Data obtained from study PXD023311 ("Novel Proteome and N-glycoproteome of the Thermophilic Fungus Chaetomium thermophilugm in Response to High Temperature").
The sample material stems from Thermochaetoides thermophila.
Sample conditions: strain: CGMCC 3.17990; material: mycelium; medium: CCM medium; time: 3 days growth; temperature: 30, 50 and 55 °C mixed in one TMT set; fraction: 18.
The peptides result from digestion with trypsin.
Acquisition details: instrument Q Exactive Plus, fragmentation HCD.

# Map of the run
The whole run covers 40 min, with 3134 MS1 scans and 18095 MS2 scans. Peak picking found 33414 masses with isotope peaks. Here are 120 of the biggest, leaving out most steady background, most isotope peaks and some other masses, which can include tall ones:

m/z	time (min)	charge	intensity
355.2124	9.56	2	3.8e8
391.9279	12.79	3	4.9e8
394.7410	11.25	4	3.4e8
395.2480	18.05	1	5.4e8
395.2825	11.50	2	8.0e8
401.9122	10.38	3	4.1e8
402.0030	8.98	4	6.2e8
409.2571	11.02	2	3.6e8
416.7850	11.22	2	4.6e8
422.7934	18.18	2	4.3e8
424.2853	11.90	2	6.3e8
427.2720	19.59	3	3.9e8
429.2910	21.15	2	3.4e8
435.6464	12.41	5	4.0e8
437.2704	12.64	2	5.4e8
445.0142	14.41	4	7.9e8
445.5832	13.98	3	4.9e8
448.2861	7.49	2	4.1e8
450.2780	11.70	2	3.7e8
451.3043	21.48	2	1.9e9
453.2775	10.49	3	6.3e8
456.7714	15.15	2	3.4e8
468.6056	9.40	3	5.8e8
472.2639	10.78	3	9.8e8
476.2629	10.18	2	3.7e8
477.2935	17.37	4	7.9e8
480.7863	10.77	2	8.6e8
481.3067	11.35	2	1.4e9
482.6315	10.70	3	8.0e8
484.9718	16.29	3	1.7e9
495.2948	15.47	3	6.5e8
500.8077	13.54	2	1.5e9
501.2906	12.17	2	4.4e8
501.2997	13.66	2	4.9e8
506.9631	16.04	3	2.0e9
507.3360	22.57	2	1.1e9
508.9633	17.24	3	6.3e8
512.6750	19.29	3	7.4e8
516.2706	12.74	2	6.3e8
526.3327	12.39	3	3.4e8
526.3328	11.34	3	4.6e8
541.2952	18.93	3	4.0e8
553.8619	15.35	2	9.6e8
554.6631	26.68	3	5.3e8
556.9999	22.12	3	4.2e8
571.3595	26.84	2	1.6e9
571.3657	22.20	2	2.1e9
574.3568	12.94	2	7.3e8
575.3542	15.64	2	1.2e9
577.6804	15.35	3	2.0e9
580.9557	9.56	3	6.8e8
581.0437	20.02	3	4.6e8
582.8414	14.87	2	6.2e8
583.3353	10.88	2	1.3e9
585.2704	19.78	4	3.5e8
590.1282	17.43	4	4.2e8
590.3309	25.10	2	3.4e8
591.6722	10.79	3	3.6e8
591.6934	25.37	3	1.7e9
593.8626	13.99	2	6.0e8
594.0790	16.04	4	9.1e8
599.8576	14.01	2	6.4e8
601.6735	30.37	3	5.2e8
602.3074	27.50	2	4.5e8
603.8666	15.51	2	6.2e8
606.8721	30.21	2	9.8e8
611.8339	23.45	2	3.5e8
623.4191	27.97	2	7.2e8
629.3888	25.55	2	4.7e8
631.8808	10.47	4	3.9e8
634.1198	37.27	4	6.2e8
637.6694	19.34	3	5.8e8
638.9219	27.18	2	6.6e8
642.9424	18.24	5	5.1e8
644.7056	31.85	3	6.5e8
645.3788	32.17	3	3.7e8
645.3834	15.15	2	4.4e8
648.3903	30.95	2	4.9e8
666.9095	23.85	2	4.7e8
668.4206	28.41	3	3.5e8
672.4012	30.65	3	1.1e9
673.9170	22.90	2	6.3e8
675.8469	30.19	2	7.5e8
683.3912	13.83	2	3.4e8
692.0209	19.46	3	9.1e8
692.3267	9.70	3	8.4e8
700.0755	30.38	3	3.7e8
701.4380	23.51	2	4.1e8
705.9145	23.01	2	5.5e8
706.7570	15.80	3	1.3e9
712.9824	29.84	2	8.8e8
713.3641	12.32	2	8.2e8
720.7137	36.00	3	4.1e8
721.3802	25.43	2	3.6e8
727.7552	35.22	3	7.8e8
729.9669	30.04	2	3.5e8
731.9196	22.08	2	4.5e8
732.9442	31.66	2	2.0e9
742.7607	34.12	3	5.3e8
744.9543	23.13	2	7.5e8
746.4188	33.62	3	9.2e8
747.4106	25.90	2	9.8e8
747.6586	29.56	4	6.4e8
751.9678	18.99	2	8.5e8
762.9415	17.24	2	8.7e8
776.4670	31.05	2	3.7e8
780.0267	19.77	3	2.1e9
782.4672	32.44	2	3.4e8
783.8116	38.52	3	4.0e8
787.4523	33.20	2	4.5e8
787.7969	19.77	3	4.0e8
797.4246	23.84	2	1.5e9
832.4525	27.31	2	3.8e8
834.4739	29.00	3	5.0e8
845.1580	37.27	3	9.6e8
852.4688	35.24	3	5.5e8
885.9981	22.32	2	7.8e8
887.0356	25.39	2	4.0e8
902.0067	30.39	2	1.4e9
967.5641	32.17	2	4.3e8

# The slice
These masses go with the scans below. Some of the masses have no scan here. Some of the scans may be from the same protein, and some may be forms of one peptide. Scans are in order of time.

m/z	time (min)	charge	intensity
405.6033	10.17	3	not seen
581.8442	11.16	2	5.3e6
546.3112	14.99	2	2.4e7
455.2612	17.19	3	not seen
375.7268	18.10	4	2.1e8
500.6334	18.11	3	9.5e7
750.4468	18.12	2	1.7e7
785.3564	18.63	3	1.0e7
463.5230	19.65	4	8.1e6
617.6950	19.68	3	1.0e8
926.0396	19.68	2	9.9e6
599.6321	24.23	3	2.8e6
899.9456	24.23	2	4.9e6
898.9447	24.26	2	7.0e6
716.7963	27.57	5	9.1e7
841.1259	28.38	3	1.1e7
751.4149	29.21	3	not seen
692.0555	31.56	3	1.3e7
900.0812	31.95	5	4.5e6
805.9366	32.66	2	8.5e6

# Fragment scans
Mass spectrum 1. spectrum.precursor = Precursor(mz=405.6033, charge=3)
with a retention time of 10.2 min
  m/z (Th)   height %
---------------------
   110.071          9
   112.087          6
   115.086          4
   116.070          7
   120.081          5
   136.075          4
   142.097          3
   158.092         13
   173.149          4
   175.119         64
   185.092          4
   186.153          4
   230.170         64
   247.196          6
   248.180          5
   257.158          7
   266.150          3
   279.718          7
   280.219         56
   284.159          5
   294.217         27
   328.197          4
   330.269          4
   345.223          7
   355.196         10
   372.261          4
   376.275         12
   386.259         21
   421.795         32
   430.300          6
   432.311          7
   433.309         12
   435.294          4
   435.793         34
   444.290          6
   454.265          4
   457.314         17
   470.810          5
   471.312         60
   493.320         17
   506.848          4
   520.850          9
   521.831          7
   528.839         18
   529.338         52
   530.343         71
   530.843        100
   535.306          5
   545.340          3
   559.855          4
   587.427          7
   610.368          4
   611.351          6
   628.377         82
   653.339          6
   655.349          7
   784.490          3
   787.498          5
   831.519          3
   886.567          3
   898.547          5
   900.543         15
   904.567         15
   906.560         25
Ion assignments:
| m/z | ion |
|---|---|
| 175.119 | y1 +R |
| 345.223 | y3 +AV |
| 444.290 | y4 +V |
| 628.377 | y6 +PS |
| 587.427 | b1 +(tmt)-K(tmt) |
| 294.217 | b1²⁺ |
| 386.259 | b3²⁺ +PS |
| 435.793 | b4²⁺ +V |
| 471.312 | b5²⁺ +A |
| 520.850 | b6²⁺ +V |
| 158.092 | y1-NH3 |
| 257.158 | y2-NH3 |
| 328.197 | y3-NH3 |
| 610.368 | y6-H2O |
| 611.351 | y6-NH3 |
| 266.150 | int(PSV-H2O) |
| 284.159 | int(PSV) |
| 355.196 | int(PSVA) |
| 454.265 | int(PSVAV) |
| 112.087 | imm(R-NH3) |
| 230.170 | intact tag |
Peptide candidates:
  (tmt)-K(tmt)PSVAVR (prob. 0.99)

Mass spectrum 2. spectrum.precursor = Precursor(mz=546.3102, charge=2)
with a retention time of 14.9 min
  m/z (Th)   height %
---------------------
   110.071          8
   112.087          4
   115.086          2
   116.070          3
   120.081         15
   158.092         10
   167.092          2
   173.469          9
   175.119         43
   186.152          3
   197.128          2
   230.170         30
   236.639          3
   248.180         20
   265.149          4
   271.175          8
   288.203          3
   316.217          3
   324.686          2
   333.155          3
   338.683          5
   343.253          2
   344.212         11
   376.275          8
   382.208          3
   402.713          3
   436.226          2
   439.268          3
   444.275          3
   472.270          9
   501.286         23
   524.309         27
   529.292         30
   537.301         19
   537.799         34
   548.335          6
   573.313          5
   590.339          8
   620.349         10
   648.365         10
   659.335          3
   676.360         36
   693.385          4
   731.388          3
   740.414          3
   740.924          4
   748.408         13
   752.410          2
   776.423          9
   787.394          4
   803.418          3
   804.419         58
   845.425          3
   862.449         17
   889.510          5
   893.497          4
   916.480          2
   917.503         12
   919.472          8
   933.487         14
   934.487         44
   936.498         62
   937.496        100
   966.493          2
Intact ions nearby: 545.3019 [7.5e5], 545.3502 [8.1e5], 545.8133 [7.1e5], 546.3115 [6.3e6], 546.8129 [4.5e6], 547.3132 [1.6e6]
Ion assignments:
| m/z | ion |
|---|---|
| 175.119 | y1 +R |
| 288.203 | y2 +I |
| 620.349 | y5 +GFQ |
| 748.408 | y6 +Q |
| 344.212 | b1 +(tmt)-N |
| 472.270 | b2 +Q |
| 529.292 | b3 +G |
| 676.360 | b4 +F |
| 804.419 | b5 +Q |
| 917.503 | b6 +I |
| 158.092 | y1-NH3 |
| 271.175 | y2-NH3 |
| 731.388 | y6-NH3 |
| 659.335 | b4-NH3 |
| 787.394 | b5-NH3 |
| 316.217 | a1 |
| 444.275 | a2 |
| 648.365 | a4 |
| 776.423 | a5 |
| 889.510 | a6 |
| 537.301 | precursor-H2O²⁺ |
| 537.799 | precursor-NH3²⁺ |
| 333.155 | int(QGF) |
| 112.087 | imm(R-NH3) |
| 120.081 | imm(F) |
| 230.170 | intact tag |
Peptide candidates:
  (tmt)-NQGFQIR (prob. 0.99)

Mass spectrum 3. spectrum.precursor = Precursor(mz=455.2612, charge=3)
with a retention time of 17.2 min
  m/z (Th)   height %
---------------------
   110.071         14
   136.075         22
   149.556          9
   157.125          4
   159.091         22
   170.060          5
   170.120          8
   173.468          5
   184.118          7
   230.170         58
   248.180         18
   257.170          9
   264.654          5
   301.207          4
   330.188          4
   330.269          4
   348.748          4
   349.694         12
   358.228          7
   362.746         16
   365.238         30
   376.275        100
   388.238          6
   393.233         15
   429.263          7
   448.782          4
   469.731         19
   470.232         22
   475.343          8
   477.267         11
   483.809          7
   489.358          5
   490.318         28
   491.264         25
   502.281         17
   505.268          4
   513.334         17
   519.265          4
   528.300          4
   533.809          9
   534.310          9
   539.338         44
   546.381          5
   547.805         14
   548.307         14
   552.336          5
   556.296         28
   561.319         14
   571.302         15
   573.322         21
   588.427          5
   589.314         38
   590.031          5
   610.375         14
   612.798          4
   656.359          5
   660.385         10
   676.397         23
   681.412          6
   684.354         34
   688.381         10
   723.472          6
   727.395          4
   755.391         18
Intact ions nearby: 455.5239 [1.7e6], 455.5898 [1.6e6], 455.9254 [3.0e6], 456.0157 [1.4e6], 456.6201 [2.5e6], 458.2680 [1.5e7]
Ion assignments:
| m/z | ion |
|---|---|
| 376.275 | y1 +K(tmt) |
| 490.318 | y2 +N |
| 676.397 | y3 +W |
| 301.207 | b1 +(tmt)-A |
| 388.238 | b2 +S |
| 502.281 | b3 +N |
| 589.314 | b4 +S |
| 688.381 | b5 +V |
| 330.188 | y3-NH3²⁺ |
| 571.302 | b4-H2O |
| 561.319 | a4 |
| 660.385 | a5 |
| 159.091 | imm(W) |
| 230.170 | intact tag |
Peptide candidates:
  (tmt)-ASNSVWNK(tmt) (prob. 0.95)

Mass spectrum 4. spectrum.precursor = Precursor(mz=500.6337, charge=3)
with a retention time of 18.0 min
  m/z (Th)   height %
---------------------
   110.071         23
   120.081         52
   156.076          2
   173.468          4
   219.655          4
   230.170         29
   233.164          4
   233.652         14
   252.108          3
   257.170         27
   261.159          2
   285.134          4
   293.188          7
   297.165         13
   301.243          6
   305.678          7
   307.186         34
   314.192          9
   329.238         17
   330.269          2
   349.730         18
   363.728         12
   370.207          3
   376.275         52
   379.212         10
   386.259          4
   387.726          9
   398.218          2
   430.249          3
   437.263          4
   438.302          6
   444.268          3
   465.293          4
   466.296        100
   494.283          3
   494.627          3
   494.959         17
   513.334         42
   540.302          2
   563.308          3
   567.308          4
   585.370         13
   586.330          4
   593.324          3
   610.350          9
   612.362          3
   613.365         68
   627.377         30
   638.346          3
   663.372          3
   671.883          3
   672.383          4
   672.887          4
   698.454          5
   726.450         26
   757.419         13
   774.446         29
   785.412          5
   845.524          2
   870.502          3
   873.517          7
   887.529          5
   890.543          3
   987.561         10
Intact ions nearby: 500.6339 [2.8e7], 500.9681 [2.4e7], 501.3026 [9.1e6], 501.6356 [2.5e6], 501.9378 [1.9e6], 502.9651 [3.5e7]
Ion assignments:
| m/z | ion |
|---|---|
| 376.275 | y1 +K(tmt) |
| 513.334 | y2 +H |
| 257.170 | y2²⁺ |
| 627.377 | y3 +N |
| 314.192 | y3²⁺ |
| 774.446 | y4 +F |
| 387.726 | y4²⁺ |
| 887.529 | y5 +I |
| 444.268 | y5²⁺ |
| 586.330 | y7²⁺ +HF |
| 329.238 | b1 +(tmt)-V |
| 466.296 | b2 +H |
| 233.652 | b2²⁺ |
| 613.365 | b3 +F |
| 307.186 | b3²⁺ |
| 726.450 | b4 +I |
| 363.728 | b4²⁺ |
| 873.517 | b5 +F |
| 437.263 | b5²⁺ |
| 987.561 | b6 +N |
| 494.283 | b6²⁺ |
| 610.350 | y3-NH3 |
| 305.678 | y3-NH3²⁺ |
| 757.419 | y4-NH3 |
| 379.212 | y4-NH3²⁺ |
| 870.502 | y5-NH3 |
| 301.243 | a1 |
| 438.302 | a2 |
| 585.370 | a3 |
| 698.454 | a4 |
| 845.524 | a5 |
| 494.627 | precursor-H2O³⁺ |
| 494.959 | precursor-NH3³⁺ |
| 233.164 | int(FI-CO) |
| 252.108 | int(NH) |
| 261.159 | int(FI) |
| 285.134 | int(HF) |
| 398.218 | int(HFI) |
| 110.071 | imm(H) |
| 120.081 | imm(F) |
| 230.170 | intact tag |
Peptide candidates:
  (tmt)-VHFIFNHK(tmt) (prob. 0.99)

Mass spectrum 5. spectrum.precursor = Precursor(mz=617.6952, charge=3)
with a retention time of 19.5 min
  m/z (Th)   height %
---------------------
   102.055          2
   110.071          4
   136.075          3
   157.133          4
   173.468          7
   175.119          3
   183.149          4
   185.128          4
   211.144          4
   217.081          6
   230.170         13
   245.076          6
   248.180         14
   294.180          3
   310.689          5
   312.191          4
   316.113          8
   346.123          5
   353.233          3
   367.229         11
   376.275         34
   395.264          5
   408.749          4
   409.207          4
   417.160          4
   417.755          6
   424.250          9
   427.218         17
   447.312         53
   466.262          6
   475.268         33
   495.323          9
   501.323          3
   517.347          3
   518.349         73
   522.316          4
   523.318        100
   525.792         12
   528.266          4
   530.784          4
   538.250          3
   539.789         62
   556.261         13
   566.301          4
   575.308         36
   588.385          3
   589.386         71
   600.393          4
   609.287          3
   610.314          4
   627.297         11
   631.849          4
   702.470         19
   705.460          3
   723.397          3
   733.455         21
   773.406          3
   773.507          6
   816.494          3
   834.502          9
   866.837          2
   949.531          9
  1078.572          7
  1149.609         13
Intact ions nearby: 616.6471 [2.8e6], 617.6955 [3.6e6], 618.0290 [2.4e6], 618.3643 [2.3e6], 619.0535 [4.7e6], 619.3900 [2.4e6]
Ion assignments:
| m/z | ion |
|---|---|
| 376.275 | y1 +K(tmt) |
| 447.312 | y2 +A |
| 518.349 | y3 +A |
| 589.386 | y4 +A |
| 702.470 | y5 +L |
| 773.507 | y6 +A |
| 367.229 | b1 +(tmt)-H |
| 424.250 | b2 +G |
| 523.318 | b3 +V |
| 310.689 | b4²⁺ +P |
| 733.455 | b5 +L |
| 834.502 | b6 +T |
| 417.755 | b6²⁺ |
| 949.531 | b7 +D |
| 475.268 | b7²⁺ |
| 1078.572 | b8 +E |
| 539.789 | b8²⁺ |
| 1149.609 | b9 +A |
| 575.308 | b9²⁺ |
| 631.849 | b10²⁺ +L |
| 501.323 | y3-NH3 |
| 816.494 | b6-H2O |
| 408.749 | b6-H2O²⁺ |
| 466.262 | b7-H2O²⁺ |
| 530.784 | b8-H2O²⁺ |
| 566.301 | b9-H2O²⁺ |
| 495.323 | a3 |
| 705.460 | a5 |
| 157.133 | int(AL-CO) |
| 183.149 | int(PL-CO) |
| 185.128 | int(AL) |
| 211.144 | int(PL) |
| 217.081 | int(TD) |
| 245.076 | int(DE) |
| 294.180 | int(PLT-H2O) |
| 312.191 | int(PLT) |
| 316.113 | int(DEA) |
| 346.123 | int(TDE) |
| 417.160 | int(TDEA) |
| 427.218 | int(PLTD) |
| 556.261 | int(PLTDE) |
| 627.297 | int(PLTDEA) |
| 102.055 | imm(E) |
| 110.071 | imm(H) |
| 230.170 | intact tag |
Peptide candidates:
  (tmt)-HGVPLTDEALAAAK(tmt) (prob. 0.99)

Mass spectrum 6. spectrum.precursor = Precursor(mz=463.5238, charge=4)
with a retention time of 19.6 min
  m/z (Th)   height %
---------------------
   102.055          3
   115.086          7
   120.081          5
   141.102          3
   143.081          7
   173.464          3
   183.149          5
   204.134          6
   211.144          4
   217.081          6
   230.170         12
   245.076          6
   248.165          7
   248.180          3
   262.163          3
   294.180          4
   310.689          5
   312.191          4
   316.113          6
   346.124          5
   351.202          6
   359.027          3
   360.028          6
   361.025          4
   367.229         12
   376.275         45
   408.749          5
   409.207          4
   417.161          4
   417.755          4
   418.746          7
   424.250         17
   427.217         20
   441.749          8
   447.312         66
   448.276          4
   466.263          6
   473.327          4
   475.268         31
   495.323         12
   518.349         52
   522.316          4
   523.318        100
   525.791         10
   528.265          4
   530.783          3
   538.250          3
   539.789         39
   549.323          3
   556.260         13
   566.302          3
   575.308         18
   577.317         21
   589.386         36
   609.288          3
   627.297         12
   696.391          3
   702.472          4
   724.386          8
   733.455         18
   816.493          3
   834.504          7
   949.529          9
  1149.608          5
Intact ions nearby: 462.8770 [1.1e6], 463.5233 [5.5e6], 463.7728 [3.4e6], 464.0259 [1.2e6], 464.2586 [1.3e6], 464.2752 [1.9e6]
The same neutral mass as scan 5, in a different charge state and at about the same time. Recurring here: scan 5's b8²⁺, b9, b9²⁺, y1, y2, y3, y4 and y5.
Ion assignments:
| m/z | ion |
|---|---|
| 376.275 | y1 +K(tmt) |
| 447.312 | y2 +A |
| 518.349 | y3 +A |
| 589.386 | y4 +A |
| 702.472 | y5 +L |
| 367.229 | b1 +(tmt)-H |
| 424.250 | b2 +G |
| 523.318 | b3 +V |
| 262.163 | b3²⁺ |
| 310.689 | b4²⁺ +P |
| 733.455 | b5 +L |
| 834.504 | b6 +T |
| 417.755 | b6²⁺ |
| 949.529 | b7 +D |
| 475.268 | b7²⁺ |
| 539.789 | b8²⁺ +E |
| 1149.608 | b9 +A |
| 575.308 | b9²⁺ |
| 816.493 | b6-H2O |
| 408.749 | b6-H2O²⁺ |
| 466.263 | b7-H2O²⁺ |
| 530.783 | b8-H2O²⁺ |
| 566.302 | b9-H2O²⁺ |
| 495.323 | a3 |
| 115.086 | int(AA-CO) |
| 143.081 | int(AA) |
| 183.149 | int(PL-CO) |
| 211.144 | int(PL) |
| 217.081 | int(TD) |
| 245.076 | int(DE) |
| 294.180 | int(PLT-H2O) |
| 312.191 | int(PLT) |
| 316.113 | int(DEA) |
| 346.124 | int(TDE) |
| 417.161 | int(TDEA) |
| 427.217 | int(PLTD) |
| 556.260 | int(PLTDE) |
| 627.297 | int(PLTDEA) |
| 102.055 | imm(E) |
| 230.170 | intact tag |
Peptide candidates:
  (tmt)-HGVPLTDEALAAAK(tmt) (prob. 0.99)

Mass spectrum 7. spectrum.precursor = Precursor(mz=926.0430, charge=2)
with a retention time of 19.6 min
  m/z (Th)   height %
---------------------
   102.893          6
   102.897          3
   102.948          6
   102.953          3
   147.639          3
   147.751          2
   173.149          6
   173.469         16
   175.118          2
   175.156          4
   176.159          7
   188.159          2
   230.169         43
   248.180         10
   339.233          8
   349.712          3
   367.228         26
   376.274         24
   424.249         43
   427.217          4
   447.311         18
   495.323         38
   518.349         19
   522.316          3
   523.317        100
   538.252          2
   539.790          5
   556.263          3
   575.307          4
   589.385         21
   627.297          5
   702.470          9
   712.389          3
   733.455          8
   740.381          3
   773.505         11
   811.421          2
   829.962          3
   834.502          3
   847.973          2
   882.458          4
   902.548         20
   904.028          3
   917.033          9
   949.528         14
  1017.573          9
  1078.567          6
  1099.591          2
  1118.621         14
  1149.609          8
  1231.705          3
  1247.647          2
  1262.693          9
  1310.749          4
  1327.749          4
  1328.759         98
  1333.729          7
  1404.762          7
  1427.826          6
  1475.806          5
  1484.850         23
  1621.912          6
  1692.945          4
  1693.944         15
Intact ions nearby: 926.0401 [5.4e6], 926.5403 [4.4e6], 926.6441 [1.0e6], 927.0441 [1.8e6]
The same neutral mass as scan 6, at another charge and at about the same time. Shared peaks include that scan's b8²⁺, b9, b9²⁺, y1, y2, y3, y4 and y5.
Ion assignments:
| m/z | ion |
|---|---|
| 376.274 | y1 +K(tmt) |
| 447.311 | y2 +A |
| 518.349 | y3 +A |
| 589.385 | y4 +A |
| 702.470 | y5 +L |
| 773.505 | y6 +A |
| 902.548 | y7 +E |
| 1017.573 | y8 +D |
| 1118.621 | y9 +T |
| 1231.705 | y10 +L |
| 1328.759 | y11 +P |
| 1427.826 | y12 +V |
| 1484.850 | y13 +G |
| 367.228 | b1 +(tmt)-H |
| 424.249 | b2 +G |
| 523.317 | b3 +V |
| 733.455 | b5 +PL |
| 834.502 | b6 +T |
| 949.528 | b7 +D |
| 1078.567 | b8 +E |
| 539.790 | b8²⁺ |
| 1149.609 | b9 +A |
| 575.307 | b9²⁺ |
| 1262.693 | b10 +L |
| 1333.729 | b11 +A |
| 1404.762 | b12 +A |
| 1475.806 | b13 +A |
| 1310.749 | y11-H2O |
| 339.233 | a1 |
| 495.323 | a3 |
| 917.033 | precursor-H2O²⁺ |
| 427.217 | int(PLTD) |
| 556.263 | int(PLTDE) |
| 627.297 | int(PLTDEA) |
| 230.169 | intact tag |
Peptide candidates:
  (tmt)-HGVPLTDEALAAAK(tmt) (prob. 0.99)

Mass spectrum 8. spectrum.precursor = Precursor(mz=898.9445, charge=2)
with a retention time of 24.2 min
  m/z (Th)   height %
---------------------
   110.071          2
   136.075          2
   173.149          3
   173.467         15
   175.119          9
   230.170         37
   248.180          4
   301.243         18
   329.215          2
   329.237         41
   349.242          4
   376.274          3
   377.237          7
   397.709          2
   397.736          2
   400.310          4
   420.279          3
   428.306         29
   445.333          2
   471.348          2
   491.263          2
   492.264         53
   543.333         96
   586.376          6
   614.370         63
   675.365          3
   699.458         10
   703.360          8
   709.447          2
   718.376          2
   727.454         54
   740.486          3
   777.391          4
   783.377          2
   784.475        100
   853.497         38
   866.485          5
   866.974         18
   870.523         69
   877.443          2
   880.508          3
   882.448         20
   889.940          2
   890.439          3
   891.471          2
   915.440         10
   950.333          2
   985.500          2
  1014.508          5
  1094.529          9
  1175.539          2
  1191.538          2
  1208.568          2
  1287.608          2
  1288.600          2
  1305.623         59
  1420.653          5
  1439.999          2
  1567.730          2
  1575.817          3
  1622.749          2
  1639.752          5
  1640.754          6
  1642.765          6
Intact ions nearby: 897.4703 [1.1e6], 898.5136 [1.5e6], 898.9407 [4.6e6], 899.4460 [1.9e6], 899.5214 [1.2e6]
Ion assignments:
| m/z | ion |
|---|---|
| 175.119 | y1 +R |
| 783.377 | y6 |
| 882.448 | y7 +V |
| 1094.529 | y9 +PD |
| 1208.568 | y10 +N |
| 1305.623 | y11 +P |
| 1420.653 | y12 +D |
| 377.237 | b1 +(tmt)-F |
| 492.264 | b2 +D |
| 703.360 | b4 +PN |
| 915.440 | b6 +PD |
| 1014.508 | b7 +V |
| 1191.538 | y10-NH3 |
| 1287.608 | y11-H2O |
| 1288.600 | y11-NH3 |
| 349.242 | a1 |
| 675.365 | a4 |
| 889.940 | precursor-H2O²⁺ |
| 890.439 | precursor-NH3²⁺ |
| 136.075 | imm(Y) |
| 230.170 | intact tag |
Peptide candidates:
  (tmt)-FDPNPDVC(cam)YTALR (prob. 0.99)

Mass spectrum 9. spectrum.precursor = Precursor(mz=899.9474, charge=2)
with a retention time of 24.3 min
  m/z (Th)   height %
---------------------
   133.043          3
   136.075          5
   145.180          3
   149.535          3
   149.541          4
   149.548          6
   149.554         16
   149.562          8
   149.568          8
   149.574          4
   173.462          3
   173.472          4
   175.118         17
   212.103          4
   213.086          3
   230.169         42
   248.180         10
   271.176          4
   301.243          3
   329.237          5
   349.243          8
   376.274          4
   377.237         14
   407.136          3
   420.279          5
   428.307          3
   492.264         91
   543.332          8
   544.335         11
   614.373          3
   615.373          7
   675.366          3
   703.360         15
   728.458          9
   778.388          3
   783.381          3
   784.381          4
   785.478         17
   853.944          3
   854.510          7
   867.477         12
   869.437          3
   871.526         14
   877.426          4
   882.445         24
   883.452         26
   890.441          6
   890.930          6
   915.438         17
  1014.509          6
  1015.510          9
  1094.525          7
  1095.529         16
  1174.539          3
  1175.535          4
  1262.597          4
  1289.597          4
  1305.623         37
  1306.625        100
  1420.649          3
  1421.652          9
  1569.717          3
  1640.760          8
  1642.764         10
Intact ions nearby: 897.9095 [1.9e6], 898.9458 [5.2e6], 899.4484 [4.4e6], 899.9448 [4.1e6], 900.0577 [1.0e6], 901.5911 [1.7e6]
Ion assignments:
| m/z | ion |
|---|---|
| 175.118 | y1 +R |
| 783.381 | y6 |
| 882.445 | y7 +V |
| 1094.525 | y9 +PD |
| 1305.623 | y11 +PN |
| 1420.649 | y12 +D |
| 377.237 | b1 +(tmt)-F |
| 492.264 | b2 +D |
| 703.360 | b4 +PN |
| 915.438 | b6 +PD |
| 1014.509 | b7 +V |
| 1174.539 | b8 +C(cam) |
| 271.176 | y2-NH3 |
| 349.243 | a1 |
| 675.366 | a4 |
| 133.043 | imm(C(cam)) |
| 136.075 | imm(Y) |
| 230.169 | intact tag |
| 784.381 | y6 isotope |
| 883.452 | y7 isotope |
| 1015.510 | b7 isotope |
| 1095.529 | y9 isotope |
| 1175.535 | b8 isotope |
| 1306.625 | y11 isotope |
| 1421.652 | y12 isotope |
Peptide candidates:
  (tmt)-FDPNPDVC(cam)YTALR via the M+2 peak (prob. 0.99)

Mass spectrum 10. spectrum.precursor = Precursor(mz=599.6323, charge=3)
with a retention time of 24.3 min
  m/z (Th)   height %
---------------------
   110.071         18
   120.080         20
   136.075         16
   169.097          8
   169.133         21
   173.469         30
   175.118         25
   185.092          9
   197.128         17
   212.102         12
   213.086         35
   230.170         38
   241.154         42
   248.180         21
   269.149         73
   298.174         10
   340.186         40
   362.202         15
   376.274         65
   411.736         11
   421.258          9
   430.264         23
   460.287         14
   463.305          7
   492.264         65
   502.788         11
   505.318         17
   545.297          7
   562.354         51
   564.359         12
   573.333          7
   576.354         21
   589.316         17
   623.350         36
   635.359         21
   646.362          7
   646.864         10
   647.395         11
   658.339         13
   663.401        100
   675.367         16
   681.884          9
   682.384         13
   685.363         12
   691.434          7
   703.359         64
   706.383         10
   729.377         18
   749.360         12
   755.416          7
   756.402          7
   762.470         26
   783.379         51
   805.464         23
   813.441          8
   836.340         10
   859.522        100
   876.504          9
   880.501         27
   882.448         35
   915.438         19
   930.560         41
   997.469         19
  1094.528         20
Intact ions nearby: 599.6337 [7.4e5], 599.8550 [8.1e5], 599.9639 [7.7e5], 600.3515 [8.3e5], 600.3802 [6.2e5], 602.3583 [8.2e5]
The same neutral mass as scan 8, at another charge and at about the same time. Recurring here: that scan's b2, b4, b6, y1, y6, y7 and y9.
Ion assignments:
| m/z | ion |
|---|---|
| 175.118 | y1 +R |
| 460.287 | y4 +TAL |
| 623.350 | y5 +Y |
| 783.379 | y6 +C(cam) |
| 882.448 | y7 +V |
| 997.469 | y8 +D |
| 1094.528 | y9 +P |
| 492.264 | b2 +(tmt)-FD |
| 589.316 | b3 +P |
| 703.359 | b4 +N |
| 915.438 | b6 +PD |
| 675.367 | a4 |
| 120.080 | imm(F) |
| 136.075 | imm(Y) |
| 230.170 | intact tag |
Peptide candidates:
  (tmt)-FDPNPDVC(cam)YTALR (prob. 0.99)
Likely co-fragmented peptide: (tmt)-YLELGATAGM(ox)GEALR (3+, m/z 599.65): b3 635.359, y7 749.360, b5 805.464, b6 876.504

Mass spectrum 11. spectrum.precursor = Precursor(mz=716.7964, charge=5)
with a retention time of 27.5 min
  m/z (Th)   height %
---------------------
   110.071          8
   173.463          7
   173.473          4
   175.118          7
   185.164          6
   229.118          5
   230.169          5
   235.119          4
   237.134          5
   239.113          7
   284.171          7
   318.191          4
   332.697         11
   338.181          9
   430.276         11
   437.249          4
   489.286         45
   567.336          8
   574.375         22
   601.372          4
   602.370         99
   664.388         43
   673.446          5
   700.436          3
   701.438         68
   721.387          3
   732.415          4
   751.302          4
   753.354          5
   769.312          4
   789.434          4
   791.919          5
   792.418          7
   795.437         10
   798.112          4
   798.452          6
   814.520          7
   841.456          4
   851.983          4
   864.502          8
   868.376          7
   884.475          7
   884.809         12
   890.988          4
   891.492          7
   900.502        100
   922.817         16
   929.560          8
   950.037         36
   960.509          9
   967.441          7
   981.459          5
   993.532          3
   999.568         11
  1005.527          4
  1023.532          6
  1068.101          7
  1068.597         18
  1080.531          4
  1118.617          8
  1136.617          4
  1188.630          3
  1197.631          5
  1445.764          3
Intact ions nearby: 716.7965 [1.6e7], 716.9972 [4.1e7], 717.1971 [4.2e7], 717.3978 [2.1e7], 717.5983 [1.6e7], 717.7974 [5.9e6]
Ion assignments: none
Peptide candidates: not identified

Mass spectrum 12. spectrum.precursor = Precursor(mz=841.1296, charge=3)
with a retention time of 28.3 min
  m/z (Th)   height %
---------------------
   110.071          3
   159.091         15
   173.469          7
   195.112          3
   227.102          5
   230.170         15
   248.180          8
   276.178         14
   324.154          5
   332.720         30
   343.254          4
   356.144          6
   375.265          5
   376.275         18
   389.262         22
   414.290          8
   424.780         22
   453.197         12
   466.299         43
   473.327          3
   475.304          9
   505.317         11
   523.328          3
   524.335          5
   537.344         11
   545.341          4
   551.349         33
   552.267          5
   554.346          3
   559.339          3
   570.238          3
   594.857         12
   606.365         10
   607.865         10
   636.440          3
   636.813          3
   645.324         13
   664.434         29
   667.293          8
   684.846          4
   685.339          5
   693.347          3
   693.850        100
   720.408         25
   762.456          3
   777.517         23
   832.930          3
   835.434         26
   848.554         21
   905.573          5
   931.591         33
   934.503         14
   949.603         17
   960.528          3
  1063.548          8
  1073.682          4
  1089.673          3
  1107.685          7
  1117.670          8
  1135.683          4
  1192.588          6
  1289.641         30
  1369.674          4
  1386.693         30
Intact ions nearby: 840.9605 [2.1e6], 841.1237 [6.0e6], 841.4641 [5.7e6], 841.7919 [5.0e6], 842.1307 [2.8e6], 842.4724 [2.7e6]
Ion assignments:
| m/z | ion |
|---|---|
| 376.275 | y1 +K(tmt) |
| 505.317 | y2 +E |
| 606.365 | y3 +T |
| 720.408 | y4 +N |
| 835.434 | y5 +D |
| 934.503 | y6 +V |
| 1063.548 | y7 +E |
| 1192.588 | y8 +E |
| 1289.641 | y9 +P |
| 645.324 | y9²⁺ |
| 1386.693 | y10 +P |
| 693.850 | y10²⁺ |
| 343.254 | b1 +(tmt)-I |
| 414.290 | b2 +A |
| 551.349 | b3 +H |
| 276.178 | b3²⁺ |
| 664.434 | b4 +L |
| 332.720 | b4²⁺ |
| 777.517 | b5 +L |
| 389.262 | b5²⁺ |
| 848.554 | b6 +A |
| 424.780 | b6²⁺ |
| 949.603 | b7 +T |
| 475.304 | b7²⁺ |
| 1135.683 | b8 +W |
| 636.813 | y9-NH3²⁺ |
| 1369.674 | y10-NH3 |
| 684.846 | y10-H2O²⁺ |
| 685.339 | y10-NH3²⁺ |
| 931.591 | b7-H2O |
| 466.299 | b7-H2O²⁺ |
| 1117.670 | b8-H2O |
| 559.339 | b8-H2O²⁺ |
| 607.865 | b9-H2O²⁺ |
| 636.440 | a4 |
| 1107.685 | a8 |
| 195.112 | int(PP) |
| 227.102 | int(PE) |
| 324.154 | int(PPE) |
| 356.144 | int(PEE) |
| 453.197 | int(PPEE) |
| 552.267 | int(PPEEV) |
| 570.238 | int(PEEVD) |
| 667.293 | int(PPEEVD) |
| 110.071 | imm(H) |
| 159.091 | imm(W) |
| 230.170 | intact tag |
Peptide candidates:
  (tmt)-IAHLLATWPPEEVDNTEK(tmt) (prob. 0.99)

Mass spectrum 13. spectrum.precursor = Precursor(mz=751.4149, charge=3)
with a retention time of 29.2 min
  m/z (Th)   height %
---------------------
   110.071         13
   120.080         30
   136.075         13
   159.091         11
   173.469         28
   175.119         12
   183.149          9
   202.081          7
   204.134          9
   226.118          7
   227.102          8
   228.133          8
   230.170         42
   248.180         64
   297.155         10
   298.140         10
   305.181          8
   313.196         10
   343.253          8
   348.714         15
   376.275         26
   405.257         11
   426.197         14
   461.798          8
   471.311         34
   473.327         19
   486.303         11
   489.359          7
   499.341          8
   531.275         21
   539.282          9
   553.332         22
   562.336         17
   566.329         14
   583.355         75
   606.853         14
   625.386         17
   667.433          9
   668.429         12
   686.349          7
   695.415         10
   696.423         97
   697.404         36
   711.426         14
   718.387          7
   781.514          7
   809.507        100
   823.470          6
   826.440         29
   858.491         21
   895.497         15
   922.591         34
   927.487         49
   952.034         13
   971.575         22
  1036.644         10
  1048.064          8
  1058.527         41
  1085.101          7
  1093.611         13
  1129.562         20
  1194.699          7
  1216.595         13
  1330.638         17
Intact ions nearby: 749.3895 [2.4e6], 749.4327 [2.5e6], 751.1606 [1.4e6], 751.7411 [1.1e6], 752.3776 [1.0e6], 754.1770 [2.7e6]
Ion assignments:
| m/z | ion |
|---|---|
| 175.119 | y1 +R |
| 486.303 | y4 +PTL |
| 583.355 | y5 +P |
| 697.404 | y6 +N |
| 826.440 | y7 +E |
| 927.487 | y8 +T |
| 1058.527 | y9 +M |
| 1129.562 | y10 +A |
| 1216.595 | y11 +S |
| 1330.638 | y12 +N |
| 343.253 | b1 +(tmt)-I |
| 471.311 | b2 +Q |
| 625.386 | b4 +PG |
| 696.423 | b5 +A |
| 809.507 | b6 +I |
| 922.591 | b7 +L |
| 1194.699 | b10 +NSA |
| 566.329 | y5-NH3 |
| 668.429 | a5 |
| 781.514 | a6 |
| 202.081 | int(NS) |
| 226.118 | int(QP) |
| 228.133 | int(LN) |
| 230.170 | intact tag |
Peptide candidates:
  (tmt)-IQPGAILNSAMTENPPTLR (prob. 0.99)

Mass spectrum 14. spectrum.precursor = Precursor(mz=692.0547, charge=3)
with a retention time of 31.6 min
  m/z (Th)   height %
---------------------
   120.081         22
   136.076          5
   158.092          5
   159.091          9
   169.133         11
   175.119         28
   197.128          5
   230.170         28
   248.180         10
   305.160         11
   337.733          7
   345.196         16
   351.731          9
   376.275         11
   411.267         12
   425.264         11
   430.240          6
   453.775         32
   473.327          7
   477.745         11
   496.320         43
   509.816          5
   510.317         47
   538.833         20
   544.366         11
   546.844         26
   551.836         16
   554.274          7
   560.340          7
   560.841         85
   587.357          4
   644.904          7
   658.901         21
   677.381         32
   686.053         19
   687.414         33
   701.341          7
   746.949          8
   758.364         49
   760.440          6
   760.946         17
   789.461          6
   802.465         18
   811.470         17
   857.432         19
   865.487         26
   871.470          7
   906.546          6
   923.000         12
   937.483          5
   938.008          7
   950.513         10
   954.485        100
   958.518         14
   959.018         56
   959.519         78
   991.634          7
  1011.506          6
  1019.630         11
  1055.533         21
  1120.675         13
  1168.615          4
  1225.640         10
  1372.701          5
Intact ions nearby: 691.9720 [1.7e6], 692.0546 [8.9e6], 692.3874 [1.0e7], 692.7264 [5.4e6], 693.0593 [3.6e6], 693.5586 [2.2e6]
Ion assignments:
| m/z | ion |
|---|---|
| 175.119 | y1 +R |
| 554.274 | y4 +TMF |
| 701.341 | y5 +F |
| 758.364 | y6 +G |
| 857.432 | y7 +V |
| 954.485 | y8 +P |
| 477.745 | y8²⁺ |
| 1055.533 | y9 +T |
| 1168.615 | y10 +L |
| 1225.640 | y11 +G |
| 1372.701 | y12 +F |
| 865.487 | y13²⁺ +K(tmt) |
| 345.196 | b1 +(tmt)-D |
| 351.731 | b2²⁺ +K(tmt) |
| 425.264 | b3²⁺ +F |
| 906.546 | b4 +G |
| 453.775 | b4²⁺ |
| 1019.630 | b5 +L |
| 510.317 | b5²⁺ |
| 1120.675 | b6 +T |
| 560.841 | b6²⁺ |
| 658.901 | b8²⁺ +PV |
| 687.414 | b9²⁺ +G |
| 760.946 | b10²⁺ +F |
| 811.470 | b11²⁺ +T |
| 158.092 | y1-NH3 |
| 305.160 | y2-NH3 |
| 551.836 | b6-H2O²⁺ |
| 802.465 | b11-H2O²⁺ |
| 991.634 | a5 |
| 686.053 | precursor-H2O³⁺ |
| 169.133 | int(PV-CO) |
| 197.128 | int(PV) |
| 120.081 | imm(F) |
| 230.170 | intact tag |
Peptide candidates:
  (tmt)-DK(tmt)FGLTPVGFTMFR (prob. 0.99)

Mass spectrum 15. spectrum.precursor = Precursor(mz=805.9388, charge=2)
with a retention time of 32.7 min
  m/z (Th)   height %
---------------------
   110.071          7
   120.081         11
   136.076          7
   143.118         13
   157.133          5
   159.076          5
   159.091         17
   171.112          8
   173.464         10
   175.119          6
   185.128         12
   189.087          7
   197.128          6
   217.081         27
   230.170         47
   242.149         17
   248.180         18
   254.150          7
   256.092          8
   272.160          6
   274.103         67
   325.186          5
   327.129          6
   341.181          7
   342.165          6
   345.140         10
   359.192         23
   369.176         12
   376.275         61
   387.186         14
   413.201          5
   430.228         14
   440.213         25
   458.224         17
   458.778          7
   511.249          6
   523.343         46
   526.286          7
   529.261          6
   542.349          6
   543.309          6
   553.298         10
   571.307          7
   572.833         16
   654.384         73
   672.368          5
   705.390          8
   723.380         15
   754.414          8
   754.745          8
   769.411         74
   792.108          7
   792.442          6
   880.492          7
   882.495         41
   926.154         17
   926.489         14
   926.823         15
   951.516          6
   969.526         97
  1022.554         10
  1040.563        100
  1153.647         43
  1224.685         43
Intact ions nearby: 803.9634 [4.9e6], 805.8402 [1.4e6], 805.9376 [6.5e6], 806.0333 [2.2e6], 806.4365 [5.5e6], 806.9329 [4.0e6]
Ion assignments:
| m/z | ion |
|---|---|
| 376.275 | y1 +K(tmt) |
| 523.343 | y2 +F |
| 654.384 | y3 +M |
| 769.411 | y4 +D |
| 882.495 | y5 +L |
| 969.526 | y6 +S |
| 1040.563 | y7 +A |
| 1153.647 | y8 +L |
| 1224.685 | y9 +A |
| 217.081 | b2 +SE |
| 274.103 | b3 +G |
| 387.186 | b4 +I |
| 458.224 | b5 +A |
| 571.307 | b6 +L |
| 951.516 | y6-H2O |
| 1022.554 | y7-H2O |
| 256.092 | b3-H2O |
| 369.176 | b4-H2O |
| 440.213 | b5-H2O |
| 553.298 | b6-H2O |
| 189.087 | a2 |
| 359.192 | a4 |
| 430.228 | a5 |
| 543.309 | a6 |
| 143.118 | int(GI-CO) |
| 157.133 | int(IA-CO) |
| 159.076 | int(AS) |
| 171.112 | int(GI) |
| 185.128 | int(IA) |
| 242.149 | int(GIA) |
| 254.150 | int(LAS-H2O) |
| 272.160 | int(LAS) |
| 120.081 | imm(F) |
| 230.170 | intact tag |
Peptide candidates:
  SEGIALASLDMFK(tmt) (prob. 0.99)

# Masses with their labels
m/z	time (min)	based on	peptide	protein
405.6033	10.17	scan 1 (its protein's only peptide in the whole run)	(tmt)-K(tmt)PSVAVR	Chromatin assembly factor 1-like protein (G0SD74) (rests on one peptide)
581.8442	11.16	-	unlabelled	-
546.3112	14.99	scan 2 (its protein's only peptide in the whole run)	(tmt)-NQGFQIR	RRM domain-containing protein (G0SFP4) (rests on one peptide)
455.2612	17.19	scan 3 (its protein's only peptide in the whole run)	(tmt)-ASNSVWNK(tmt)	Carboxylic ester hydrolase (G0RZB1) (rests on one peptide)
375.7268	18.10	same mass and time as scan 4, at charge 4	(tmt)-VHFIFNHK(tmt)	Calnexin-like protein (G0SBH4)
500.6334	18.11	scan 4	(tmt)-VHFIFNHK(tmt)	Calnexin-like protein (G0SBH4)
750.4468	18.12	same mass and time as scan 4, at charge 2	(tmt)-VHFIFNHK(tmt)	Calnexin-like protein (G0SBH4)
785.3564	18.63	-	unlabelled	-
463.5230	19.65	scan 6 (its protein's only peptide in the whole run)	(tmt)-HGVPLTDEALAAAK(tmt)	3-isopropylmalate dehydrogenase (G0S522) (rests on one peptide)
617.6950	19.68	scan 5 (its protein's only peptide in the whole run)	(tmt)-HGVPLTDEALAAAK(tmt)	3-isopropylmalate dehydrogenase (G0S522) (rests on one peptide)
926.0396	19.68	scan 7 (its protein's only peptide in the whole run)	(tmt)-HGVPLTDEALAAAK(tmt)	3-isopropylmalate dehydrogenase (G0S522) (rests on one peptide)
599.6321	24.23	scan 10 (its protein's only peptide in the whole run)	(tmt)-FDPNPDVC(cam)YTALR	SEH1 (rests on one peptide)
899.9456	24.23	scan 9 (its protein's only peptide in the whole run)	(tmt)-FDPNPDVC(cam)YTALR via the M+2 peak	SEH1 (rests on one peptide)
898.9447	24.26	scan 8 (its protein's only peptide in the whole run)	(tmt)-FDPNPDVC(cam)YTALR	SEH1 (rests on one peptide)
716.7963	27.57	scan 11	unlabelled	-
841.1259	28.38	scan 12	(tmt)-IAHLLATWPPEEVDNTEK(tmt)	Uracil catabolism protein (G0S764)
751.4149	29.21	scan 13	(tmt)-IQPGAILNSAMTENPPTLR	Large ribosomal subunit protein mL38 (G0S7V2)
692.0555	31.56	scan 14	(tmt)-DK(tmt)FGLTPVGFTMFR	Large ribosomal subunit protein mL38 (G0S7V2)
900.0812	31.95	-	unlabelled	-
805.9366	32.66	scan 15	SEGIALASLDMFK(tmt)	Uracil catabolism protein (G0S764)

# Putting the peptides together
- Scans 12 and 15: 2 peptides of Uracil catabolism protein (CTHT_0027580, G0S764, Chaetomium thermophilum). These scans cover residues 164-181 and 217-229 of its 547 residues.
- Scans 13 and 14: 2 peptides of Large ribosomal subunit protein mL38 (CTHT_0028920, G0S7V2, Chaetomium thermophilum). These scans cover residues 261-279 and 419-432 of its 499 residues.